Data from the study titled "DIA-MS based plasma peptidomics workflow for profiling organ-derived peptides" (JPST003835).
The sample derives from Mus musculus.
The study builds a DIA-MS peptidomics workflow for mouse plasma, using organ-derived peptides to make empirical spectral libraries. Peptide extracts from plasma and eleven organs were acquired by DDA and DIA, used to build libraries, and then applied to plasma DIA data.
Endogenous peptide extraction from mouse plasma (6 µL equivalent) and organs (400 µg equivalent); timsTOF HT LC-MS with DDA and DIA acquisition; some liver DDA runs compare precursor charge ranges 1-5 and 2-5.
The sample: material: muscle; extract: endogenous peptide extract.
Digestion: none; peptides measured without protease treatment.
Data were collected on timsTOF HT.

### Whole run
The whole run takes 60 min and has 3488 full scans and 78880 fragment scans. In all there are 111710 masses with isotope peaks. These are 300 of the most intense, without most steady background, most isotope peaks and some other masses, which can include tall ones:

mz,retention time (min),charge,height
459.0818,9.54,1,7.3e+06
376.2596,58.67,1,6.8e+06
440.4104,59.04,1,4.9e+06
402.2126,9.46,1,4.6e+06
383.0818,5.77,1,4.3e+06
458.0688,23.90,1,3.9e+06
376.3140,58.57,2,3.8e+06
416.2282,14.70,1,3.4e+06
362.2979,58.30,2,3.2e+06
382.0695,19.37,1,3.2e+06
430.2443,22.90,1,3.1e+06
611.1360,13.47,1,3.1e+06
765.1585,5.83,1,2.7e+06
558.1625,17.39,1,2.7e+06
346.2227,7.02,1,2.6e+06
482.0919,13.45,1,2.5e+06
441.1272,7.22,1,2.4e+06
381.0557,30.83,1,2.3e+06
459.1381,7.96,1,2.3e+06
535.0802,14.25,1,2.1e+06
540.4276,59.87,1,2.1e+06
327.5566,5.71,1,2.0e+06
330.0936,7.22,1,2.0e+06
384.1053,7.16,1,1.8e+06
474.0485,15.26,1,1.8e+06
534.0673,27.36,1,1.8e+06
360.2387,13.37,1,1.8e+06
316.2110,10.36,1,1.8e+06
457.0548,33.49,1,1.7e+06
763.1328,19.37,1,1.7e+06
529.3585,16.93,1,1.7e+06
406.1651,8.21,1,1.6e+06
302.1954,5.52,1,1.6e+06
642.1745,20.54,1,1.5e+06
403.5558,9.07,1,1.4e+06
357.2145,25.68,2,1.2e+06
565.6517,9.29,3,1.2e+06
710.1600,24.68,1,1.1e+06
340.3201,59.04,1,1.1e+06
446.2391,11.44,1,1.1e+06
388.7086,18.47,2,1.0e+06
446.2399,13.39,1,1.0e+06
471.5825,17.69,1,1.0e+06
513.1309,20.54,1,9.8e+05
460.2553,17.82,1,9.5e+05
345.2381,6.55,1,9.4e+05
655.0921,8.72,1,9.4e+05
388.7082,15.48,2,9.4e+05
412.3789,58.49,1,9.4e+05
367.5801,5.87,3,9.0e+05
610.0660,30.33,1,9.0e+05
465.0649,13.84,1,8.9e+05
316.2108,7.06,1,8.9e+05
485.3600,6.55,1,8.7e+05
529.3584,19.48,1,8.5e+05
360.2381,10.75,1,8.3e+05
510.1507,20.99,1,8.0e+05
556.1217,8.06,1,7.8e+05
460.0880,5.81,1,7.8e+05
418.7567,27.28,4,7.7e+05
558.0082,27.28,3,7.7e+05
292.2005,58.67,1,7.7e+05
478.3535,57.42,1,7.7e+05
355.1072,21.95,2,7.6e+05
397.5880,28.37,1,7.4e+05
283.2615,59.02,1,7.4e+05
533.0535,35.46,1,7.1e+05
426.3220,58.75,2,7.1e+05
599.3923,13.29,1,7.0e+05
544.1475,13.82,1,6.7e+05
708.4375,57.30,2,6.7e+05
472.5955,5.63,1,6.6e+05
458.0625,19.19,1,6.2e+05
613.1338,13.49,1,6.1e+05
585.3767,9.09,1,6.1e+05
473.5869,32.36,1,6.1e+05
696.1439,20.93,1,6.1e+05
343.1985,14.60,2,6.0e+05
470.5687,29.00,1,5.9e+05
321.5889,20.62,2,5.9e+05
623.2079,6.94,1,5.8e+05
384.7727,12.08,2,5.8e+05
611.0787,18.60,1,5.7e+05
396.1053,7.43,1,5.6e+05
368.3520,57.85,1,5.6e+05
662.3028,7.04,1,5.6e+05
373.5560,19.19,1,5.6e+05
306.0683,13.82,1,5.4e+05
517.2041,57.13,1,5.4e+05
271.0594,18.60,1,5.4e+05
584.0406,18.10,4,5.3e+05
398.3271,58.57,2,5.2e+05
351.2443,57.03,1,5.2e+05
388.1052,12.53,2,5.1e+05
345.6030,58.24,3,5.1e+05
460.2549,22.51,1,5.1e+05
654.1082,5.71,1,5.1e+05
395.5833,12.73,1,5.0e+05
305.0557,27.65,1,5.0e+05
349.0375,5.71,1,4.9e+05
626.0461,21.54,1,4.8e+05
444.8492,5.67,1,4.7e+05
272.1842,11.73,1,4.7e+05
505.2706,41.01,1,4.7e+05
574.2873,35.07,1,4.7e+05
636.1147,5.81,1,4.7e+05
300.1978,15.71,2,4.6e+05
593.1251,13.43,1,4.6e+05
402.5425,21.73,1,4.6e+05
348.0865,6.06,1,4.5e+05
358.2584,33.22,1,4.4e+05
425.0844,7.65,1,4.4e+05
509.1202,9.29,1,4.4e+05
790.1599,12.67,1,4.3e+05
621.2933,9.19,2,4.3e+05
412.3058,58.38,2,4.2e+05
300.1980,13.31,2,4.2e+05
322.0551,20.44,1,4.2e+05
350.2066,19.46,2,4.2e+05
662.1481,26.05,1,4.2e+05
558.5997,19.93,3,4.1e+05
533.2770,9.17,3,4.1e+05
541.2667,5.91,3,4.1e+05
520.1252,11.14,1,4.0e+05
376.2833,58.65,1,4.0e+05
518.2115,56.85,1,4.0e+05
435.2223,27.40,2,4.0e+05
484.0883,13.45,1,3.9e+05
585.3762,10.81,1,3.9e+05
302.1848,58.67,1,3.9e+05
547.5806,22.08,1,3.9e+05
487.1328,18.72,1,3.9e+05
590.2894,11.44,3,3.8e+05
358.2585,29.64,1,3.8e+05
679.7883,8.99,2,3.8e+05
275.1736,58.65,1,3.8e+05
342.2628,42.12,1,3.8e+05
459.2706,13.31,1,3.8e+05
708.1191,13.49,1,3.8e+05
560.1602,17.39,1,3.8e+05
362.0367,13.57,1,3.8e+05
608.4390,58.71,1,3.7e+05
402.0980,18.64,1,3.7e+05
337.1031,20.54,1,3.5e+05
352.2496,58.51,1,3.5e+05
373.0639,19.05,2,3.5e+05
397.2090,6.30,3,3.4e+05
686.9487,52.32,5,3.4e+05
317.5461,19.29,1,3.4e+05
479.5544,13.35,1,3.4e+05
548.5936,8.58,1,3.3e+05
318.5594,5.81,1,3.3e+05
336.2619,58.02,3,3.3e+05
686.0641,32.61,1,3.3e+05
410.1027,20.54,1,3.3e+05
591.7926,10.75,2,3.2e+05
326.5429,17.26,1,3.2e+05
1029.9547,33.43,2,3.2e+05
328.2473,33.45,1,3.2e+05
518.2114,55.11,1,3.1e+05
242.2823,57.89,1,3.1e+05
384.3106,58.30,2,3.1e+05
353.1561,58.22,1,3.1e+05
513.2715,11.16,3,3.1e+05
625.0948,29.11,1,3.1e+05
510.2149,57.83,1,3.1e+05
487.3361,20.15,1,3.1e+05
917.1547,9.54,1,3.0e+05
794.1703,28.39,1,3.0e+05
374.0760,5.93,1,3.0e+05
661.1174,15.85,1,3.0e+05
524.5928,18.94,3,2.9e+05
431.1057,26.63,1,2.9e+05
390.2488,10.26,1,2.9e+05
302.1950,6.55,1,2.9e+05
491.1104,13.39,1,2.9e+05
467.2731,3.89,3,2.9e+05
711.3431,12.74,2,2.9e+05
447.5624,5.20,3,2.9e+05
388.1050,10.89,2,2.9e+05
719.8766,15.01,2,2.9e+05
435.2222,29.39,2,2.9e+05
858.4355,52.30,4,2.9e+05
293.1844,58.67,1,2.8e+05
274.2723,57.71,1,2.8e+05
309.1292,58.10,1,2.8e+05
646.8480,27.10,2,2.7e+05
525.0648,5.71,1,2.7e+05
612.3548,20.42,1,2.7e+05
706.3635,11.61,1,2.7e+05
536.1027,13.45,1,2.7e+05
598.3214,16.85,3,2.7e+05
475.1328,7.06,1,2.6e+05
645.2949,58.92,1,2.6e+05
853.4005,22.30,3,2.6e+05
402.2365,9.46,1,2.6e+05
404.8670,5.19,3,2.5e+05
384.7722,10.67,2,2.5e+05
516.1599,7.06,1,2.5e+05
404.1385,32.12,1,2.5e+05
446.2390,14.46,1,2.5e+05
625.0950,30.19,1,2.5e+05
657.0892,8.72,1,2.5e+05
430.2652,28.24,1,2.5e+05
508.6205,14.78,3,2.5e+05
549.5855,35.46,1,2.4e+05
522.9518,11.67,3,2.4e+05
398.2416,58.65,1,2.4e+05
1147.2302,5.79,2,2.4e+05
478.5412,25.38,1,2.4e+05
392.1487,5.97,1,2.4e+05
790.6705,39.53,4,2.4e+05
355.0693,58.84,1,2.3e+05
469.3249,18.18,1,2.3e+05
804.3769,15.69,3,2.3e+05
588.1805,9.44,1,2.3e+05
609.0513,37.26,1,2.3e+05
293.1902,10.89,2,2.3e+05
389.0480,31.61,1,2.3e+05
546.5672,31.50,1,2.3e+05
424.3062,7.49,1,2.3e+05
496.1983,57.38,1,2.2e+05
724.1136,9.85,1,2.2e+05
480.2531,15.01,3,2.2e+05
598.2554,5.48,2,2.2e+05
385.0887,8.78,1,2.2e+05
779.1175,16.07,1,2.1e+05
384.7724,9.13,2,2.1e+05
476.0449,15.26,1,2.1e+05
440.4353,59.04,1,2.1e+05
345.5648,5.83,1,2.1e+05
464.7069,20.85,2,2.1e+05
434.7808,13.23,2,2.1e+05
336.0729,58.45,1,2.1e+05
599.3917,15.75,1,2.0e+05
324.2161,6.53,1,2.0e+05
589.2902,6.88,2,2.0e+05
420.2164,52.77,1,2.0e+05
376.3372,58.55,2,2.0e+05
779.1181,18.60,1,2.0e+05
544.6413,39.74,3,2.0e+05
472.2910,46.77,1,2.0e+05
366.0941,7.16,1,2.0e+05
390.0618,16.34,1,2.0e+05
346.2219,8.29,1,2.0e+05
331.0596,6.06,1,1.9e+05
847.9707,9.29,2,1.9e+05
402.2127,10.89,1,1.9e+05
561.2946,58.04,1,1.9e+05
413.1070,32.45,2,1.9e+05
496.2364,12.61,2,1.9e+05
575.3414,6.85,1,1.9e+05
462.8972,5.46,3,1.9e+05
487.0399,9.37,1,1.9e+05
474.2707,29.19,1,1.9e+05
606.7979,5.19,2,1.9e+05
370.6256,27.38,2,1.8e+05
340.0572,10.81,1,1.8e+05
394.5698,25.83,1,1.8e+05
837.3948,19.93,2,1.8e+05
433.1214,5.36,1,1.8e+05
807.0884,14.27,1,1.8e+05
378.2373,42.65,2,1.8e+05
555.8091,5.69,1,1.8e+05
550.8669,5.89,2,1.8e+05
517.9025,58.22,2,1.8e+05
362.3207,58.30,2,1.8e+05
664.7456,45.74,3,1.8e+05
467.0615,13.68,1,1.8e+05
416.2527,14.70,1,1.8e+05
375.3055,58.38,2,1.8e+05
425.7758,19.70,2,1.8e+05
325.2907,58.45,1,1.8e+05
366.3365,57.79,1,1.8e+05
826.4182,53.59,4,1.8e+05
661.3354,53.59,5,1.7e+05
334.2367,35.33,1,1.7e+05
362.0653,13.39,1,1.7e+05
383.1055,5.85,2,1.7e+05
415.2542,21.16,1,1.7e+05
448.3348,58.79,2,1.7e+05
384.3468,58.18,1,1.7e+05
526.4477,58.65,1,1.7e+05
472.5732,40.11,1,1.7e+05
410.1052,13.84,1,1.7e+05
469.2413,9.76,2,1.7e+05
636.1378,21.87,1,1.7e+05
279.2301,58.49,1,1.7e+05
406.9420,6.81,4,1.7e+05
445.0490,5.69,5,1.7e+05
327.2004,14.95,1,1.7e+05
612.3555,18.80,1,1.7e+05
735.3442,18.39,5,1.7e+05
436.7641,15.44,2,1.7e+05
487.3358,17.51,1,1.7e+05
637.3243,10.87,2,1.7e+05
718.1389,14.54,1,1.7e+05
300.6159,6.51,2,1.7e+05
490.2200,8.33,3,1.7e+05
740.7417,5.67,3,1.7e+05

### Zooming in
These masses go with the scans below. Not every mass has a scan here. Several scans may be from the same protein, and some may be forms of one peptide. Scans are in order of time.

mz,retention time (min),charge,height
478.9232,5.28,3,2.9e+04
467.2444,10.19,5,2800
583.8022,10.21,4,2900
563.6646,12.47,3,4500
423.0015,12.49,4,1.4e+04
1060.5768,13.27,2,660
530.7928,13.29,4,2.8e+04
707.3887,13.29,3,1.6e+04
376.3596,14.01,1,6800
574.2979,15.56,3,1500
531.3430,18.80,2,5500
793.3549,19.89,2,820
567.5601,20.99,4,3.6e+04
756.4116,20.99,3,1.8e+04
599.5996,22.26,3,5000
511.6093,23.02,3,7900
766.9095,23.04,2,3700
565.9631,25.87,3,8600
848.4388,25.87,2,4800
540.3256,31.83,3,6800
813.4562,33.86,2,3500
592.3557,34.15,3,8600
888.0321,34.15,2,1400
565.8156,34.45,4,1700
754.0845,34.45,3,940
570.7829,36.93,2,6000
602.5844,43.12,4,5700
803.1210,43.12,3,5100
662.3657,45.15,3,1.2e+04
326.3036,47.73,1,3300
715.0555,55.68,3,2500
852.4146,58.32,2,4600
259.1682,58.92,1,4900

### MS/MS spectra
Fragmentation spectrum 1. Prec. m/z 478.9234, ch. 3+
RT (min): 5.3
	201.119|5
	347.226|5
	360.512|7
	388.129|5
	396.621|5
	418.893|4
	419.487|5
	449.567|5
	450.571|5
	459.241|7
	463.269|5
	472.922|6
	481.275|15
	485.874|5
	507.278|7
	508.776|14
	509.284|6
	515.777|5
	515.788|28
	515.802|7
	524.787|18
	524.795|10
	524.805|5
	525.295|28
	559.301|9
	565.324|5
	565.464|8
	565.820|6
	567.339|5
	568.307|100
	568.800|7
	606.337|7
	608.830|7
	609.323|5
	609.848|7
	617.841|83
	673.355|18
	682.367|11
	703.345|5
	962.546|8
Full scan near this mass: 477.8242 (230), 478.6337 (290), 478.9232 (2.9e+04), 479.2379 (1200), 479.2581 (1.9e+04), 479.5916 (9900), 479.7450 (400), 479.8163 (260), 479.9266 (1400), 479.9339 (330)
Matches:
#1 AEVSSGSERGKKLS (highly likely, 90%)
From: Adenylate kinase isoenzyme 1 (Ak1, Q9R0Y5)
Fragment ions:
347.226: y3+
472.922: p-H2O+++
481.275: y9++
515.788: y10-H2O++
524.787: y10++
559.301: y11-H2O++
568.307: y11++
608.830: y12-H2O++
609.323: y12-NH3++
617.841: y12++
673.355: y13-H2O++
682.367: y13++

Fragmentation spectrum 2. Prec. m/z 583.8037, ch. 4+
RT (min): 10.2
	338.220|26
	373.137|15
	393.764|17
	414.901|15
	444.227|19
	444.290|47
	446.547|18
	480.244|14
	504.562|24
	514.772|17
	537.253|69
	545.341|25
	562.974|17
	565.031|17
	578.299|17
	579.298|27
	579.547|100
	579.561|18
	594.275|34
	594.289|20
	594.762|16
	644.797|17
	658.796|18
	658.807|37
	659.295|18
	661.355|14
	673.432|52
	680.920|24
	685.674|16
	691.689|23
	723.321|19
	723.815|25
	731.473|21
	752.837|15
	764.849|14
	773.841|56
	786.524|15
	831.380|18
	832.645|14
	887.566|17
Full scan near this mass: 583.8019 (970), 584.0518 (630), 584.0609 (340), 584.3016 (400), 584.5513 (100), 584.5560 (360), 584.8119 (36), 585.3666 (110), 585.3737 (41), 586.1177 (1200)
Matches:
#1 RGETSGRVDDNEETIKKRLE (highly likely, 90%)
From: Adenylate kinase isoenzyme 1 (Ak1, Q9R0Y5)
Fragment ions:
373.137: int(NEE)
393.764: y6++
444.227: b4+
444.290: y7++
537.253: b10++
545.341: y4+
579.298: p-H2O++++
579.547: p-NH3++++
594.275: b11++
658.796: b12++
659.295: b12++ M+1
673.432: y5+
723.321: b13++
773.841: b14++
786.524: y6+
887.566: y7+

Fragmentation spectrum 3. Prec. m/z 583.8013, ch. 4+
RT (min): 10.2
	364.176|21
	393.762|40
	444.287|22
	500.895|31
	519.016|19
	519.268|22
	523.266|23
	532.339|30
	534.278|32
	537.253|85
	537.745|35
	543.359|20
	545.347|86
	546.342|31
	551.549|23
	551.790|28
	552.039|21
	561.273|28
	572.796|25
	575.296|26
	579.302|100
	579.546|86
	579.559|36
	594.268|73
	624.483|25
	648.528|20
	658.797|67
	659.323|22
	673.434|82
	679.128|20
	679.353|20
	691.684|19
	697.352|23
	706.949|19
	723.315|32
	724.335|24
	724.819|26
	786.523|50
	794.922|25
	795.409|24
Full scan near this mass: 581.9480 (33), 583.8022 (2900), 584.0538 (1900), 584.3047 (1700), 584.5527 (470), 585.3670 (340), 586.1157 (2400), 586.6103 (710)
Same precursor as scan 2 and at about the same time. The peaks in common include scan 2's b11++, b12++, b13++, y4+, y5+, y6+, y6++ and y7++.
Matches:
#1 RGETSGRVDDNEETIKKRLE (highly likely, 90%)
From: Adenylate kinase isoenzyme 1 (Ak1, Q9R0Y5)
Fragment ions:
364.176: b7-NH3++
393.762: y6++
444.287: y7++
537.253: b10++
545.347: y4+
579.302: p-H2O++++
579.546: p-NH3++++
594.268: b11++
658.797: b12++
673.434: y5+
679.353: y11-NH3++
723.315: b13++
786.523: y6+
794.922: y13++

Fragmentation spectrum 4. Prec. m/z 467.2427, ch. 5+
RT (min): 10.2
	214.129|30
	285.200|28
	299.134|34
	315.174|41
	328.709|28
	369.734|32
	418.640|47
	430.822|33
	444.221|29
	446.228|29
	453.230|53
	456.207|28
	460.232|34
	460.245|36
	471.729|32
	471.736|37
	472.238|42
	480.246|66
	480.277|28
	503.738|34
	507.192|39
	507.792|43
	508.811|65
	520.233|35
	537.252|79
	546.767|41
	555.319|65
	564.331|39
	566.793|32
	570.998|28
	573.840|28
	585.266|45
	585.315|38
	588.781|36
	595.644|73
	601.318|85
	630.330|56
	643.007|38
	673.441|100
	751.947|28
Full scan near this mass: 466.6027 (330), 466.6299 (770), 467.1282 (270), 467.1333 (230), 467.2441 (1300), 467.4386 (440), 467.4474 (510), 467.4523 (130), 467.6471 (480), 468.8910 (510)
The same neutral mass as scan 2, at another charge and at about the same time. Shared peaks include that scan's b4+, b10++ and y5+.
Matches:
#1 RGETSGRVDDNEETIKKRLE (highly likely, 90%)
From: Adenylate kinase isoenzyme 1 (Ak1, Q9R0Y5)
Fragment ions:
214.129: b2+
315.174: a3+
328.709: y5-NH3++
444.221: b4+
508.811: y8++
537.252: b10++
564.331: y9-H2O++
585.266: b11-H2O++
601.318: y15+++
630.330: y16+++
673.441: y5+

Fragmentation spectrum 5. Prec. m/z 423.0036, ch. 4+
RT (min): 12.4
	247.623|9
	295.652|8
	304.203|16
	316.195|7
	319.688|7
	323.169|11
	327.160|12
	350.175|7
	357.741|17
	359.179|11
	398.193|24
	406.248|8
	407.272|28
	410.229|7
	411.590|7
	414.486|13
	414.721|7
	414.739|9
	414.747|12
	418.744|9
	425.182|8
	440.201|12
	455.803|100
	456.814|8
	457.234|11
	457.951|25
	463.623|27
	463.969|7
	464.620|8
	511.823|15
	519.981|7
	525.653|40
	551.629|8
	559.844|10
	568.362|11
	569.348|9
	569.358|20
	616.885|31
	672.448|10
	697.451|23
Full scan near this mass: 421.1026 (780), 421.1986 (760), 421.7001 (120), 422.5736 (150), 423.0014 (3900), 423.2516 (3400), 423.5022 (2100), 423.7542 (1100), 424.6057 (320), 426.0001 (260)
Matches:
#1 NWRPPQPVKGRVVR (almost certain, 99%)
From: Carbonic anhydrase 3 (Ca3, P16015)
Fragment ions:
304.203: y8+++
357.741: y6++
407.272: y7++
411.590: y11+++
418.744: p-NH3++++
440.201: b3-NH3+
455.803: y8++
457.234: b3+
463.623: y12+++
525.653: y13+++
559.844: y10-NH3++
568.362: y10++
569.348: y5-NH3+
616.885: y11++
697.451: y6-NH3+

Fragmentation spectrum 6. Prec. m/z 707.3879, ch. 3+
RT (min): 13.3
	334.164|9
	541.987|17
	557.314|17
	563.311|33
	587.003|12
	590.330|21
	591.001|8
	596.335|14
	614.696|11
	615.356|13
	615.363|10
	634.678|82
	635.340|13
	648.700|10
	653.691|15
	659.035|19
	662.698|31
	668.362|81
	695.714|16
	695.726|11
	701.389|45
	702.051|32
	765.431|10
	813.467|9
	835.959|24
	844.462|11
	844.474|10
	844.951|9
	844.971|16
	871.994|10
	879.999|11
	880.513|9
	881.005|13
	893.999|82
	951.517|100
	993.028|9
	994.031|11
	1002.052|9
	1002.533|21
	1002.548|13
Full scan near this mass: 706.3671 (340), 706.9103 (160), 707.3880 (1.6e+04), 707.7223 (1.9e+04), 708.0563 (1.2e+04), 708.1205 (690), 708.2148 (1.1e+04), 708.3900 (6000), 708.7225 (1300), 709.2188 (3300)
Matches:
#1 YDKRGIVRKVNAEGTVDTV (highly likely, 90%)
From: Adenylate kinase isoenzyme 1 (Ak1, Q9R0Y5)
Fragment ions:
334.164: y3+
701.389: p-H2O+++
765.431: b13++
835.959: b15-NH3++
844.462: b15++
844.971: b15++ M+1
893.999: b16++
951.517: b17++
993.028: b18-H2O++
1002.052: b18++
1002.548: b18++ M+1

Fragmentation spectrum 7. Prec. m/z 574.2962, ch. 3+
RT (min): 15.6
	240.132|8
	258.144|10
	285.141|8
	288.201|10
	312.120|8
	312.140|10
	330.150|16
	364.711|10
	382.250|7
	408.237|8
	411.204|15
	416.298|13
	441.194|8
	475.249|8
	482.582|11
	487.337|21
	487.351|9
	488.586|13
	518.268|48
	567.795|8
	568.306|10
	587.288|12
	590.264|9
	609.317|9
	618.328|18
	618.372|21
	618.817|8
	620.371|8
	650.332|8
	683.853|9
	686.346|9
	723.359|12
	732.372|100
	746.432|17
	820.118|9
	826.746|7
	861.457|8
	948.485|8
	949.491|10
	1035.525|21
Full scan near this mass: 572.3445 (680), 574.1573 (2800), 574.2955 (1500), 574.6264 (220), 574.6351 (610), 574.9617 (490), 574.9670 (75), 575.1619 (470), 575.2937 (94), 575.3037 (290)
Matches:
#1 KEPMTVSSDQMAKLR (almost certain, 99%)
From: Carbonic anhydrase 3 (Ca3, P16015)
Fragment ions:
240.132: b2-H2O+
258.144: b2+
285.141: b5-H2O++
288.201: y2+
312.140: int(PMT-H2O)
330.150: int(PMT)
416.298: y3+
487.337: y4+
488.586: y13+++
518.268: y9++
567.795: y10++
587.288: b5+
609.317: y11-H2O++
618.328: y11++
618.372: y5+
683.853: y12++
686.346: b6+
723.359: y13-H2O++
732.372: y13++
746.432: y6+
861.457: y7+
948.485: y8+
1035.525: y9+

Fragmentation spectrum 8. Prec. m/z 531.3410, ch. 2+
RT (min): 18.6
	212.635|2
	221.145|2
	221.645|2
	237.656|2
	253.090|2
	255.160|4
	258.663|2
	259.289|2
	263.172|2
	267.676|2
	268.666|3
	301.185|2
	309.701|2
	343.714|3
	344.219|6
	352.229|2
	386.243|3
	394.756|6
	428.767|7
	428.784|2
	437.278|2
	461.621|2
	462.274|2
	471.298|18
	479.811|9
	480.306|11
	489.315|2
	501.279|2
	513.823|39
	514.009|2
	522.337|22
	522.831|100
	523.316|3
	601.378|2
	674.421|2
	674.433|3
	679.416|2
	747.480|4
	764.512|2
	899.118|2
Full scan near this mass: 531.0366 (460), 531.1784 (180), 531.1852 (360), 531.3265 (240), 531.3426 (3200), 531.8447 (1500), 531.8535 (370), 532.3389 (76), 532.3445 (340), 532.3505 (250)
Matches: unassigned

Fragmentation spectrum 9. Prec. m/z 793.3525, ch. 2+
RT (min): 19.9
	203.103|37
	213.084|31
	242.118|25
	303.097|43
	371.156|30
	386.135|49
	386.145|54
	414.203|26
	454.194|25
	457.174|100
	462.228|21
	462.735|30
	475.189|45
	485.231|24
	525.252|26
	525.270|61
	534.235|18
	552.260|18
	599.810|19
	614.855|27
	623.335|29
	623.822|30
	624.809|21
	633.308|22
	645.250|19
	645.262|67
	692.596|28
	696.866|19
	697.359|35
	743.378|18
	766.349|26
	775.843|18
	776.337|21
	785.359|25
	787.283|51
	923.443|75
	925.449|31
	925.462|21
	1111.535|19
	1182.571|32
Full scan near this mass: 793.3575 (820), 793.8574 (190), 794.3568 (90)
Matches:
#1 (ac)-METASTPEATGTGKY (highly likely, 90%)
From: Partner of Y14 and mago (Pym1, Q8CHP5)
Fragment ions:
303.097: b2+
386.135: b3-H2O+
457.174: b4-H2O+
462.228: y9++
475.189: b4+
525.270: y5+
633.308: y13-H2O++
645.250: b6-H2O+
697.359: y7+
923.443: y9+
1111.535: y11+
1182.571: y12+

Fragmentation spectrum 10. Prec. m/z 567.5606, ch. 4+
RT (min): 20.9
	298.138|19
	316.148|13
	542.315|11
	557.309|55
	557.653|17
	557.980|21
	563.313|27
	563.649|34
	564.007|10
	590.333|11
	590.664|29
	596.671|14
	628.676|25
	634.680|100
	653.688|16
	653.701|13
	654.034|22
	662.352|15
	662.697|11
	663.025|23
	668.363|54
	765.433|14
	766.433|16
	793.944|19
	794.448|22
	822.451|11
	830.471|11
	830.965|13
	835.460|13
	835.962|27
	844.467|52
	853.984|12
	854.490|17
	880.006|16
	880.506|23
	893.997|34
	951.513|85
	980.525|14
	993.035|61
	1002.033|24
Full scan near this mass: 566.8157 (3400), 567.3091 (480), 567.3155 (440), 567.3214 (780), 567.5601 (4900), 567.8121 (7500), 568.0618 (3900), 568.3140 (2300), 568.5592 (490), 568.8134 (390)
Against scan 6, this peptide measures about 147.07 Da heavier. Recurring here: that scan's b13++, b15++, b16++, b17++ and b18++.
Matches:
#1 YDKRGIVRKVNAEGTVDTVF (highly likely, 90%)
From: Adenylate kinase isoenzyme 1 (Ak1, Q9R0Y5)
Fragment ions:
563.313: b15+++
563.649: b15+++ M+1
634.680: b17+++
668.363: b18+++
765.433: b13++
793.944: b14++
794.448: b14++ M+1
835.460: b15-H2O++
835.962: b15-NH3++
844.467: b15++
893.997: b16++
951.513: b17++
993.035: b18-H2O++
1002.033: b18++

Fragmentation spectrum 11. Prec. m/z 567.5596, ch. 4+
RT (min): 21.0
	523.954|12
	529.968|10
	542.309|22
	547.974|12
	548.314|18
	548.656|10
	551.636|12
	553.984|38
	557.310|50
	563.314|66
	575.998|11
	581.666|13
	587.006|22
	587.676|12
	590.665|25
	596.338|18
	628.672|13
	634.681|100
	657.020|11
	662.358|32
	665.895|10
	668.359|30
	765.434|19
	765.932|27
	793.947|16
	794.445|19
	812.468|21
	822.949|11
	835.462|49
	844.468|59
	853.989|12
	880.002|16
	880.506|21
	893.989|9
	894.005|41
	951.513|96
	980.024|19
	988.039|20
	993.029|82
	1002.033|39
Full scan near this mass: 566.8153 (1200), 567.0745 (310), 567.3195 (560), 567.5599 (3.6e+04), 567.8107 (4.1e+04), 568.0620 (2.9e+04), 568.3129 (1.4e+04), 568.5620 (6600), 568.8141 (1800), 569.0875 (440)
The same precursor as scan 10 and at about the same time. Shared peaks include that scan's b14++, b15++, b15+++, b16++, b17++, b17+++, b18++ and b18+++.
Matches:
#1 YDKRGIVRKVNAEGTVDTVF (highly likely, 90%)
From: Adenylate kinase isoenzyme 1 (Ak1, Q9R0Y5)
Fragment ions:
563.314: b15+++
596.338: b16+++
634.681: b17+++
668.359: b18+++
765.434: b13++
765.932: b13++ M+1
793.947: b14++
794.445: b14++ M+1
835.462: b15-H2O++
844.468: b15++
894.005: b16++
951.513: b17++
993.029: b18-H2O++
1002.033: b18++

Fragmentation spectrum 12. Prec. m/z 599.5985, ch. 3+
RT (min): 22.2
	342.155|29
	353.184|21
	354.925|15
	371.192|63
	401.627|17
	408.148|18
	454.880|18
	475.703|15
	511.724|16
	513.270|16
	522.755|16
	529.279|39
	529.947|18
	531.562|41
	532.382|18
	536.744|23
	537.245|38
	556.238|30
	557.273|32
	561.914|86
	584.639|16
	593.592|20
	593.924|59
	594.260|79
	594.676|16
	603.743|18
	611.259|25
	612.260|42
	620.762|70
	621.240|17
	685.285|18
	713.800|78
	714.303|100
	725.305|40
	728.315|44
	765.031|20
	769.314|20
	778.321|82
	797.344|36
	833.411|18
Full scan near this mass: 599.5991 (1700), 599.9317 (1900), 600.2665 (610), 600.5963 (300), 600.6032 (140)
Matches:
#1 (ac)-AKEWGYASHNGPDHW (highly likely, 90%)
From: Carbonic anhydrase 3 (Ca3, P16015)
Fragment ions:
342.155: y2+
353.184: b3-H2O+
371.192: b3+
529.279: a4+
536.744: b9++
557.273: b4+
561.914: y14+++
593.592: p-H2O+++
593.924: p-NH3+++
594.260: p-NH3+++ M+1
611.259: y5+
620.762: y11++
713.800: y12++
714.303: y12++ M+1
725.305: y6+
728.315: b13++
769.314: y13-H2O++
778.321: y13++

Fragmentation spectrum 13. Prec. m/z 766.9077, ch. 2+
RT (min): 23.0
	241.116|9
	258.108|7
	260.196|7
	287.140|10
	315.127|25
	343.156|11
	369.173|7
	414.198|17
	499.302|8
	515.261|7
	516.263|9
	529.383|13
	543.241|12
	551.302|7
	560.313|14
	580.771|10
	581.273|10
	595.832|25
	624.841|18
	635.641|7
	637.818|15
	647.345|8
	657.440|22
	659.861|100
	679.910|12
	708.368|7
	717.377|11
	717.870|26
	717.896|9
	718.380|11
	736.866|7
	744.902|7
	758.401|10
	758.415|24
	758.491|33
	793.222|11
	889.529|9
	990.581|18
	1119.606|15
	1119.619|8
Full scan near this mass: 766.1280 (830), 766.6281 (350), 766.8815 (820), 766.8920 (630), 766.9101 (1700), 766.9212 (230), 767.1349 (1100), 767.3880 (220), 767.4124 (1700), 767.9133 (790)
Matches:
#1 VDAGAETMTQRLLK (almost certain, 99%)
From: Adenylate kinase isoenzyme 1 (Ak1, Q9R0Y5)
Fragment ions:
258.108: int(GAE)
260.196: y2+
315.127: int(DAGA)
414.198: b5+
499.302: int(TQRL)
529.383: y4+
543.241: b6+
551.302: y9-H2O++
560.313: y9++
580.771: b11++
581.273: b11++ M+1
595.832: y10++
657.440: y5+
659.861: y12++
708.368: y13-H2O++
717.377: y13++
758.401: p-NH3++
758.491: y6+
889.529: y7+
990.581: y8+
1119.619: y9+

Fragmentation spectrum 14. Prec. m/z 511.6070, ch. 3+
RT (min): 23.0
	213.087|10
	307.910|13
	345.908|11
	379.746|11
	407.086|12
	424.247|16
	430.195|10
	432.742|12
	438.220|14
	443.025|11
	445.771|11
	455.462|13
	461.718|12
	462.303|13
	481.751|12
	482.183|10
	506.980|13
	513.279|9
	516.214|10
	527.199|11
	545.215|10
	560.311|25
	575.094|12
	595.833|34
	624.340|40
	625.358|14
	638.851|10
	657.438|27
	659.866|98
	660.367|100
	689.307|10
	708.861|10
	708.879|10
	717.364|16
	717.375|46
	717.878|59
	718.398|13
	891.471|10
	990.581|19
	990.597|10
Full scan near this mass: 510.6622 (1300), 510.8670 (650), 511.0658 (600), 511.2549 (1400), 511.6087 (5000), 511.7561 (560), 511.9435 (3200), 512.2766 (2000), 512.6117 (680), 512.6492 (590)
Same neutral mass as scan 13, in a different charge state and at about the same time. Recurring here: that scan's y5+, y8+, y9++, y10++, y12++ and y13++.
Matches:
#1 VDAGAETMTQRLLK (almost certain, 99%)
From: Adenylate kinase isoenzyme 1 (Ak1, Q9R0Y5)
Fragment ions:
379.746: y6++
560.311: y9++
595.833: y10++
624.340: y11++
657.438: y5+
659.866: y12++
660.367: y12++ M+1
708.861: y13-NH3++
717.375: y13++
717.878: y13++ M+1
990.581: y8+

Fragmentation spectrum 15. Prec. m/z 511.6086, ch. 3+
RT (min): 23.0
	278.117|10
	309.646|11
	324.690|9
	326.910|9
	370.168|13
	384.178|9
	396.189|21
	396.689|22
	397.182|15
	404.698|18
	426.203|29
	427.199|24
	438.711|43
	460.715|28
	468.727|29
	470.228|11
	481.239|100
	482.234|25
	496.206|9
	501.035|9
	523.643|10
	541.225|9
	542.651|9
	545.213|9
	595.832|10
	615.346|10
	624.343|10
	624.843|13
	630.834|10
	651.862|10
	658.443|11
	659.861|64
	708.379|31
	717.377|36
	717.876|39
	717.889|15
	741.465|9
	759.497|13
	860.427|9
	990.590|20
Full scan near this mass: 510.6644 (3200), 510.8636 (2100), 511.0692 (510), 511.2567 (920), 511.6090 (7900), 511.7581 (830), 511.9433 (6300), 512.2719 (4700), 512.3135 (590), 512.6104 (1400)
Same neutral mass as scan 13, at another charge and at about the same time. Recurring here: scan 13's y10++, y12++ and y13++.
Matches:
#1 VDAGAETMTQRLLK (highly likely, 90%)
From: Adenylate kinase isoenzyme 1 (Ak1, Q9R0Y5)
Fragment ions:
396.189: b5-H2O+
595.832: y10++
624.343: y11++
624.843: y11++ M+1
659.861: y12++
717.377: y13++
717.876: y13++ M+1
741.465: y6-NH3+

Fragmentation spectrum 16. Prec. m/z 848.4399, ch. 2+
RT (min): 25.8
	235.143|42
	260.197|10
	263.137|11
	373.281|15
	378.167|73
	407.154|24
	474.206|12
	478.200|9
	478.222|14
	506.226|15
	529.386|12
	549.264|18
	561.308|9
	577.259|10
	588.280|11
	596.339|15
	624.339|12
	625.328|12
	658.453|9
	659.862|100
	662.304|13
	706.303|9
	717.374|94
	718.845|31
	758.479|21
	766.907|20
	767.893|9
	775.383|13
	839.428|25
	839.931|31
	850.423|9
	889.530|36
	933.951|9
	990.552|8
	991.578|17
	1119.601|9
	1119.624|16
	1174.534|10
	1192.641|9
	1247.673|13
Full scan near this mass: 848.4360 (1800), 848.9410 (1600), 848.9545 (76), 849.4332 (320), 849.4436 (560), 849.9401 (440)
Relative to scan 15, the neutral mass is about 163.06 Da heavier. The peaks in common include that scan's y11++, y12++ and y13++.
Matches:
#1 YVDAGAETMTQRLLK (almost certain, 99%)
From: Adenylate kinase isoenzyme 1 (Ak1, Q9R0Y5)
Fragment ions:
235.143: a2+
260.197: y2+
263.137: b2+
373.281: y3+
378.167: b3+
506.226: b5+
529.386: y4+
549.264: a6+
577.259: b6+
624.339: y11++
659.862: y12++
662.304: b12++
706.303: b7+
717.374: y13++
718.845: b13++
758.479: y6+
766.907: y14++
775.383: b14++
839.428: p-H2O++
839.931: p-NH3++
889.530: y7+
1119.624: y9+
1247.673: y11+

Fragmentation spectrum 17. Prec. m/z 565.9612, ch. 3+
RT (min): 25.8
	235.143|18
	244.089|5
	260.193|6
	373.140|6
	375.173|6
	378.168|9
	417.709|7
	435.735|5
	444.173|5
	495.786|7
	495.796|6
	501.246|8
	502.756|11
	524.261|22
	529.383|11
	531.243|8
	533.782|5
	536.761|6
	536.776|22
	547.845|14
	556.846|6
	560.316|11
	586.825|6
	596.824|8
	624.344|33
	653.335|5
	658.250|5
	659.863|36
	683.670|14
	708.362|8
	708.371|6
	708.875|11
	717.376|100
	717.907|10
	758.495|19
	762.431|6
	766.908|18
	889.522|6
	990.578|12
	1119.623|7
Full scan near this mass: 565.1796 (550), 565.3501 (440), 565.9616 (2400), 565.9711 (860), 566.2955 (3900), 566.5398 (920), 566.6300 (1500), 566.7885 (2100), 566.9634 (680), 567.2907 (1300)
The same neutral mass as scan 16, in a different charge state and at about the same time. Shared peaks include scan 16's y4+, y6+, y7+, y9+, y11++, y12++, y13++ and y14++.
Matches:
#1 YVDAGAETMTQRLLK (almost certain, 99%)
From: Adenylate kinase isoenzyme 1 (Ak1, Q9R0Y5)
Fragment ions:
235.143: a2+
260.193: y2+
378.168: b3+
495.796: y8++
529.383: y4+
560.316: y9++
586.825: y10-H2O++
624.344: y11++
659.863: y12++
708.371: y13-H2O++
717.376: y13++
758.495: y6+
766.908: y14++
889.522: y7+
990.578: y8+
1119.623: y9+

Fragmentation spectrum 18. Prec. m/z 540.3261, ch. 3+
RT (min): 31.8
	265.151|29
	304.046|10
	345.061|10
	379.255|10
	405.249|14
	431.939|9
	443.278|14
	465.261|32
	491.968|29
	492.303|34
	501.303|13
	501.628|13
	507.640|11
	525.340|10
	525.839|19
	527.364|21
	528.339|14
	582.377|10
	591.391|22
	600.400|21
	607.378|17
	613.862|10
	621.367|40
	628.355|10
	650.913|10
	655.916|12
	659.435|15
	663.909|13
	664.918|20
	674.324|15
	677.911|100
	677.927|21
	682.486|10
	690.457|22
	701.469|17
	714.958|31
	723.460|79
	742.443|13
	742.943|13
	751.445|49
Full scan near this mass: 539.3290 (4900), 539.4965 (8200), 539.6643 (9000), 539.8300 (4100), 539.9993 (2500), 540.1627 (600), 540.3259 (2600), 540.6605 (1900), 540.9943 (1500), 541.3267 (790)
Matches:
#1 (ac)-MEEKLKKAKIIFV (highly likely, 90%)
From: Adenylate kinase isoenzyme 1 (Ak1, Q9R0Y5)
Fragment ions:
465.261: b7++
621.367: b10++
677.911: b11++
690.457: y6+
723.460: y12++
742.443: b12-H2O++
742.943: b12-H2O++ M+1
751.445: b12++

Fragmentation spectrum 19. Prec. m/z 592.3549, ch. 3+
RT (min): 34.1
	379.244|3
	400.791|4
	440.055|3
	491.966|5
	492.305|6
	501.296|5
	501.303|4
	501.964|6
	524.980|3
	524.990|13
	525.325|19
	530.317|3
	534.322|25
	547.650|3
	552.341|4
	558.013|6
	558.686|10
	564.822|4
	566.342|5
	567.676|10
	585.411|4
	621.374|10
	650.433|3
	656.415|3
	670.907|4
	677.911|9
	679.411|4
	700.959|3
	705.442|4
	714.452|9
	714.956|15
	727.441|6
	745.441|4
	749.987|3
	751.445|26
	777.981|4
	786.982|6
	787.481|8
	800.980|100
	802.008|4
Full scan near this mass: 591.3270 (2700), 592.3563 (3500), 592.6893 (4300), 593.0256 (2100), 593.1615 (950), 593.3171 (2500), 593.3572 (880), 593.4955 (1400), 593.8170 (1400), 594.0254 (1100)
Compared with scan 18, the neutral mass is about 156.09 Da heavier. Recurring here: that scan's b10++, b11++ and b12++.
Matches:
#1 (ac)-MEEKLKKAKIIFVVG (highly likely, 90%)
From: Adenylate kinase isoenzyme 1 (Ak1, Q9R0Y5)
Fragment ions:
534.322: y5+
564.822: b9++
621.374: b10++
677.911: b11++
751.445: b12++
800.980: b13++

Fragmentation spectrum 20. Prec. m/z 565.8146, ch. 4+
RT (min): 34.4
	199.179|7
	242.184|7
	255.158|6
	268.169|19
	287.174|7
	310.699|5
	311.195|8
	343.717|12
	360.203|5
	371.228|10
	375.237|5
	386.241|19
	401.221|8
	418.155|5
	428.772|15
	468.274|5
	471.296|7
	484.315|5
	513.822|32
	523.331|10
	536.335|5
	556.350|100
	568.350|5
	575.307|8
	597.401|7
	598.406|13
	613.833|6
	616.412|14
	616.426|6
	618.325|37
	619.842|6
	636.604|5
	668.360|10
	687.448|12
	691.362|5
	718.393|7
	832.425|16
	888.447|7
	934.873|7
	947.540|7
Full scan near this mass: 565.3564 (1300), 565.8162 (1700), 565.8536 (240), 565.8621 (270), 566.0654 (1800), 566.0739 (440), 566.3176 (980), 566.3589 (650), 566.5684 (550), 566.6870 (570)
Matches:
#1 LLLKEPMTVSSDQMAKLRSL (highly likely, 90%)
From: Carbonic anhydrase 3 (Ca3, P16015)
Fragment ions:
199.179: a2+
371.228: int(LKE)
375.237: y3+
418.155: int(SSDQ)
471.296: y4-NH3+
484.315: int(LLKE)
597.401: b5+
598.406: y5-H2O+
616.412: y5+
618.325: y11++
687.448: y6+
718.393: y13++
832.425: y15++
888.447: y16-NH3++

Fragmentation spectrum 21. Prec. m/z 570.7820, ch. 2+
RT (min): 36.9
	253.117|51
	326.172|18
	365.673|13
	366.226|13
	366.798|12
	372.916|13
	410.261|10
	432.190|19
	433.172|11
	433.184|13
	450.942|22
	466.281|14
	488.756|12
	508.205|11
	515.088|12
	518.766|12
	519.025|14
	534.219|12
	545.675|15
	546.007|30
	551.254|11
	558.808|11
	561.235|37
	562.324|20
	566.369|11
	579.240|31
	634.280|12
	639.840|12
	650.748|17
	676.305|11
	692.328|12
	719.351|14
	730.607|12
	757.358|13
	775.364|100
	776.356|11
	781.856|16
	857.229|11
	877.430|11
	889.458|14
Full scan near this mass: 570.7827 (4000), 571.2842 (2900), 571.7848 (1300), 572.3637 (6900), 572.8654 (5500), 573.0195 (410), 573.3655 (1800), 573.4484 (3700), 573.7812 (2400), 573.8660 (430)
Matches:
#1 YNATEPVISF (highly likely, 90%)
From: Adenylate kinase isoenzyme 1 (Ak1, Q9R0Y5)
Fragment ions:
253.117: y2+
326.172: int(EPV)
432.190: b4-H2O+
433.172: b4-NH3+
561.235: b5-H2O+
562.324: y5+
579.240: b5+
676.305: b6+
757.358: b7-H2O+
775.364: b7+

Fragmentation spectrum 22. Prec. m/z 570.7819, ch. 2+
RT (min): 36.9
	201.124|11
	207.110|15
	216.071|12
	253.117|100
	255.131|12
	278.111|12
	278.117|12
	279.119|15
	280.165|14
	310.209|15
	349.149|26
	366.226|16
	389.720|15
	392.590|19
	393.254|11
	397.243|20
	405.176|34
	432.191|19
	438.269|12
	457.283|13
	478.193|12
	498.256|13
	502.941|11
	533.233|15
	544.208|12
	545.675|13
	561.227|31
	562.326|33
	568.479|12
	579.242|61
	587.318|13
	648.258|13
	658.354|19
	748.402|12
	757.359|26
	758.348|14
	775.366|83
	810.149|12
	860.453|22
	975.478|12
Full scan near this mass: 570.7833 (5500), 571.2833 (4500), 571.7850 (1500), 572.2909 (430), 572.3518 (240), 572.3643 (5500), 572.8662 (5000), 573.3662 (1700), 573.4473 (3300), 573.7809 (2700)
Same precursor as scan 21 and at about the same time. Shared peaks include scan 21's b5+, b7+, y2+ and y5+.
Matches:
#1 YNATEPVISF (almost certain, 99%)
From: Adenylate kinase isoenzyme 1 (Ak1, Q9R0Y5)
Fragment ions:
201.124: int(IS)
253.117: y2+
278.111: b2+
349.149: b3+
397.243: int(PVIS)
432.191: b4-H2O+
561.227: b5-H2O+
562.326: y5+
579.242: b5+
757.359: b7-H2O+
758.348: b7-NH3+
775.366: b7+
975.478: b9+

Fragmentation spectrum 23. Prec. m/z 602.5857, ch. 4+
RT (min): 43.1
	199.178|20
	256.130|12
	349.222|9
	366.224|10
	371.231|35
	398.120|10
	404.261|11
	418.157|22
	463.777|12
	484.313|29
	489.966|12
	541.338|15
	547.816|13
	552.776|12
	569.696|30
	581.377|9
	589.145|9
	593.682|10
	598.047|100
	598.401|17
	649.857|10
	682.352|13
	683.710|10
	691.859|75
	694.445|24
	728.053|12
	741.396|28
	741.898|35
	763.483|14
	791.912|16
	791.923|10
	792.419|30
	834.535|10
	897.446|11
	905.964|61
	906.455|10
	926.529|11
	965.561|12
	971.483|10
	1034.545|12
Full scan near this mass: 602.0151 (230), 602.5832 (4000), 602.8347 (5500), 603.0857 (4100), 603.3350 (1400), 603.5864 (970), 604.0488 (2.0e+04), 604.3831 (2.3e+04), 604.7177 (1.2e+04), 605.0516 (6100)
Compared with scan 20, this peptide measures about 147.08 Da heavier. Shifted by that mass, divided by the ion's charge: scan 20's y5+ to 763.483 (y6+ here), y6+ to 834.535 (y7+ here), y11++ to 691.859 (y12++ here), y15++ to 905.964 (y16++ here).
Matches:
#1 LLLKEPMTVSSDQMAKLRSLF (highly likely, 90%)
From: Carbonic anhydrase 3 (Ca3, P16015)
Fragment ions:
199.178: a2+
371.231: int(LKE)
418.157: int(SSDQ)
463.777: b8++
484.313: int(LLKE)
547.816: b10-H2O++
691.859: y12++
694.445: b6+
741.396: y13++
741.898: y13++ M+1
763.483: y6+
791.912: y14++
792.419: y14++ M+1
834.535: y7+
897.446: y16-NH3++
905.964: y16++
926.529: b8+
965.561: y8+
1034.545: y18++

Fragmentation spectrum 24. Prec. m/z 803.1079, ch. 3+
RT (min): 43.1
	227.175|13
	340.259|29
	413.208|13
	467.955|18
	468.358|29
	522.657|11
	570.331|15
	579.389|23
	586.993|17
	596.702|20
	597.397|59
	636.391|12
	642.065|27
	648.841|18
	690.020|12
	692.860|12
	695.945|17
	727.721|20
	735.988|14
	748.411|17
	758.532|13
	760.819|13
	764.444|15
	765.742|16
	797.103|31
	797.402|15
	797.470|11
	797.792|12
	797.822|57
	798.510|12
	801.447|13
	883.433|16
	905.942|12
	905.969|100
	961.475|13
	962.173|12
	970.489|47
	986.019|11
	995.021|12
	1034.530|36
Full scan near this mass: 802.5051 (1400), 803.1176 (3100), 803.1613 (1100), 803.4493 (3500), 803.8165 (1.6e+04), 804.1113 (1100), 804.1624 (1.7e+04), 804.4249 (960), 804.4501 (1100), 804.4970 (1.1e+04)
Matches:
#1 LLLKEPMTVSSDQMAKLRSLF (about even, 60%)
From: Carbonic anhydrase 3 (Ca3, P16015), if the peptide is right
Fragment ions:
227.175: b2+
340.259: b3+
468.358: b4+
579.389: b5-H2O+
597.397: b5+
648.841: b12-H2O++
690.020: y18+++
727.721: y19+++
797.103: p-H2O+++
905.969: y16++
961.475: y17-H2O++
970.489: y17++
1034.530: y18++

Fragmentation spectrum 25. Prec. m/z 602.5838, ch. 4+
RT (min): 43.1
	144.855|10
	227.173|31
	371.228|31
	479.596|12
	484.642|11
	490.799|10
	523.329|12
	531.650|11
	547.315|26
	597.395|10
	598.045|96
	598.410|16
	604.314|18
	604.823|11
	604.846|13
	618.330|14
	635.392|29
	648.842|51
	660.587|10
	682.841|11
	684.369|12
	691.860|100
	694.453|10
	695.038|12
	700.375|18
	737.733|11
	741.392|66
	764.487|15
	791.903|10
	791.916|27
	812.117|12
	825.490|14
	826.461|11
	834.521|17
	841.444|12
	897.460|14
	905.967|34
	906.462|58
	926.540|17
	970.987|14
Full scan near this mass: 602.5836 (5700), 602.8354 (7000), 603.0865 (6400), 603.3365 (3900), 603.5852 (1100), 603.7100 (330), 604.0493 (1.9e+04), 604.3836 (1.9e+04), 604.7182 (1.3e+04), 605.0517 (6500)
The same precursor as scan 23 and at about the same time. The peaks in common include that scan's b6+, b8+, y7+, y12++, y13++, y14++ and y16++.
Matches:
#1 LLLKEPMTVSSDQMAKLRSLF (almost certain, 99%)
From: Carbonic anhydrase 3 (Ca3, P16015)
Fragment ions:
227.173: b2+
371.228: int(LKE)
547.315: y9++
597.395: b5+
604.314: y16+++
604.823: y10++
635.392: y5+
648.842: b12-H2O++
691.860: y12++
694.453: b6+
741.392: y13++
791.916: y14++
825.490: b7+
834.521: y7+
897.460: y16-NH3++
905.967: y16++
906.462: y16++ M+1
926.540: b8+

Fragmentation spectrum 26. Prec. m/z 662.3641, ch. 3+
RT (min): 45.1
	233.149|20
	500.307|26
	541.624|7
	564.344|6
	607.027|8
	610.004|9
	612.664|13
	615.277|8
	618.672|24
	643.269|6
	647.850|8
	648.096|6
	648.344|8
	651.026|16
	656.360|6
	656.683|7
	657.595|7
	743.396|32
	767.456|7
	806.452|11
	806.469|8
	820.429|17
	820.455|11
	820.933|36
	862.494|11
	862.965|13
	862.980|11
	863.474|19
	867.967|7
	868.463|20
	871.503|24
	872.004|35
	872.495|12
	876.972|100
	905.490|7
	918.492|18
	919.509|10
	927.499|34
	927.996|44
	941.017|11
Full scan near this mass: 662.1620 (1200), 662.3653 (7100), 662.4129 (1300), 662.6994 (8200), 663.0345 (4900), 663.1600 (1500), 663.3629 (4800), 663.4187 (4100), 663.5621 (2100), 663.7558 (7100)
Matches:
#1 NEDNGIIKAFRNIPGITL (highly likely, 90%)
From: Large ribosomal subunit protein uL4 (Rpl4, Q9D8E6)
Fragment ions:
233.149: y2+
500.307: y5+
615.277: a6+
643.269: b6+
656.360: p-H2O+++
656.683: p-NH3+++
743.396: b13++
820.429: b15++
862.494: y16-H2O++
862.980: y16-NH3++
863.474: y16-NH3++ M+1
867.967: b16-H2O++
868.463: b16-NH3++
871.503: y16++
872.004: y16++ M+1
876.972: b16++
918.492: b17-H2O++
927.499: b17++
927.996: b17++ M+1

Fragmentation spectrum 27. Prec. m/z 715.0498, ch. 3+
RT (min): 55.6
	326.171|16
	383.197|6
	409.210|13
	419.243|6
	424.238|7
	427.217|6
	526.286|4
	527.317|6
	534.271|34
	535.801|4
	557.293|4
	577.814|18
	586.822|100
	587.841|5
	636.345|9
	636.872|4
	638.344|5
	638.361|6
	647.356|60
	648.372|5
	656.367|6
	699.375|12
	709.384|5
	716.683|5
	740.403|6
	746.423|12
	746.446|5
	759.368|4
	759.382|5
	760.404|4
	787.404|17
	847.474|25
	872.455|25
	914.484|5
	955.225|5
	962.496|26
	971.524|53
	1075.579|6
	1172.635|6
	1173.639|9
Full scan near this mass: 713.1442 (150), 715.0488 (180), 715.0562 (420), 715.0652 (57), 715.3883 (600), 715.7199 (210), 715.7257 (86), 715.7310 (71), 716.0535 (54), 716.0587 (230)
Matches:
#1 AIMEKGELVPLDTVLDMLR (highly likely, 90%)
From: Adenylate kinase isoenzyme 1 (Ak1, Q9R0Y5)
Fragment ions:
326.171: int(PLD)
419.243: y3+
424.238: y7++
427.217: int(PLDT)
526.286: b10-NH3++
534.271: y4+
577.814: y10-H2O++
586.822: y10++
647.356: y5+
699.375: b13++
709.384: p-NH3+++
746.423: y6+
759.368: b7+
847.474: y7+
872.455: b8+
962.496: y8+
971.524: b9+
1075.579: y9+
1172.635: y10+
1173.639: y10+ M+1

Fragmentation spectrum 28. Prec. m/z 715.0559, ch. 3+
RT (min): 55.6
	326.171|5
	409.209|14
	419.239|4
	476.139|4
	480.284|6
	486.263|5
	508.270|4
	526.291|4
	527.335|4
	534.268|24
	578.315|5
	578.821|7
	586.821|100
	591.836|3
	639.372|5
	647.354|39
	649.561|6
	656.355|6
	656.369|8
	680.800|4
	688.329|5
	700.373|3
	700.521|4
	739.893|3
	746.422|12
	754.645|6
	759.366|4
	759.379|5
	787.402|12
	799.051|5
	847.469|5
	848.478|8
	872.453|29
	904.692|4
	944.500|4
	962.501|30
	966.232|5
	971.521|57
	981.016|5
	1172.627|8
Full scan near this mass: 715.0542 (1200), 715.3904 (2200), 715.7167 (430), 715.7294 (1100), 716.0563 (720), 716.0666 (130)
The same precursor as scan 27 and at about the same time. Shared peaks include scan 27's y3+, y4+, y5+, y6+, y7+, y8+, y10+ and y10++.
Matches:
#1 AIMEKGELVPLDTVLDMLR (almost certain, 99%)
From: Adenylate kinase isoenzyme 1 (Ak1, Q9R0Y5)
Fragment ions:
326.171: int(PLD)
419.239: y3+
486.263: b9++
534.268: y4+
578.315: y10-NH3++
586.821: y10++
639.372: int(PLDTVL)
647.354: y5+
739.893: b14-H2O++
746.422: y6+
759.366: b7+
847.469: y7+
872.453: b8+
962.501: y8+
971.521: b9+
1172.627: y10+

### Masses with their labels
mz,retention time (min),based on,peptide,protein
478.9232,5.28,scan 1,AEVSSGSERGKKLS,Ak1
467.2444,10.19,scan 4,RGETSGRVDDNEETIKKRLE,Ak1
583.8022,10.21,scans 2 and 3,RGETSGRVDDNEETIKKRLE,Ak1
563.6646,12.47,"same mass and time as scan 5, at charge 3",NWRPPQPVKGRVVR,Ca3
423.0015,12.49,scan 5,NWRPPQPVKGRVVR,Ca3
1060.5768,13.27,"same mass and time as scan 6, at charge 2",YDKRGIVRKVNAEGTVDTV,Ak1
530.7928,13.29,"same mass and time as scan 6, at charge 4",YDKRGIVRKVNAEGTVDTV,Ak1
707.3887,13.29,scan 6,YDKRGIVRKVNAEGTVDTV,Ak1
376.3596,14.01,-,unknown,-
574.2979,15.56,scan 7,KEPMTVSSDQMAKLR,Ca3
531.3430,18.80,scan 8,unknown,-
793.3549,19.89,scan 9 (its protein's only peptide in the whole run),(ac)-METASTPEATGTGKY,Pym1 (rests on one peptide)
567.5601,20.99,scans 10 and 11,YDKRGIVRKVNAEGTVDTVF,Ak1
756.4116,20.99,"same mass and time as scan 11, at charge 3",YDKRGIVRKVNAEGTVDTVF,Ak1
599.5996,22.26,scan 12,(ac)-AKEWGYASHNGPDHW,Ca3
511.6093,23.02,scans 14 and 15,VDAGAETMTQRLLK,Ak1
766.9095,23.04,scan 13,VDAGAETMTQRLLK,Ak1
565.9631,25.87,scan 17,YVDAGAETMTQRLLK,Ak1
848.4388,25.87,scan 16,YVDAGAETMTQRLLK,Ak1
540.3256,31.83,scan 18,(ac)-MEEKLKKAKIIFV,Ak1
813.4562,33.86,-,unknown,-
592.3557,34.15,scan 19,(ac)-MEEKLKKAKIIFVVG,Ak1
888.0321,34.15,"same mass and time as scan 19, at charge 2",(ac)-MEEKLKKAKIIFVVG,Ak1
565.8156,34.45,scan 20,LLLKEPMTVSSDQMAKLRSL,Ca3
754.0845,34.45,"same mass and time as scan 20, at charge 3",LLLKEPMTVSSDQMAKLRSL,Ca3
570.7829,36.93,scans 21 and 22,YNATEPVISF,Ak1
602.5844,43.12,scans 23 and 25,LLLKEPMTVSSDQMAKLRSLF,Ca3
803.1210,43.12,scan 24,LLLKEPMTVSSDQMAKLRSLF (uncertain),"Ca3, if the peptide is right"
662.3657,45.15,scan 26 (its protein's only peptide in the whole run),NEDNGIIKAFRNIPGITL,Rpl4 (rests on one peptide)
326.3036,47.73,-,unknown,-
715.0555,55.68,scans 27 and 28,AIMEKGELVPLDTVLDMLR,Ak1
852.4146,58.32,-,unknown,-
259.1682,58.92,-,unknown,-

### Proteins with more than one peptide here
- Scans 1, 2, 3, 4, 6, 10, 11, 13, 14, 15, 16, 17, 18, 19, 21, 22, 27 and 28: 10 peptides of Adenylate kinase isoenzyme 1 (Ak1, Q9R0Y5). These scans cover residues 1-15, 45-77, 117-151 and 154-183 of its 194 residues.
- Scans 5, 7, 12, 20, 23 and 25: 5 peptides of Carbonic anhydrase 3 (Ca3, P16015). These scans cover residues 2-16, 209-229 and 243-256 of its 260 residues. Scan 24 may belong here too.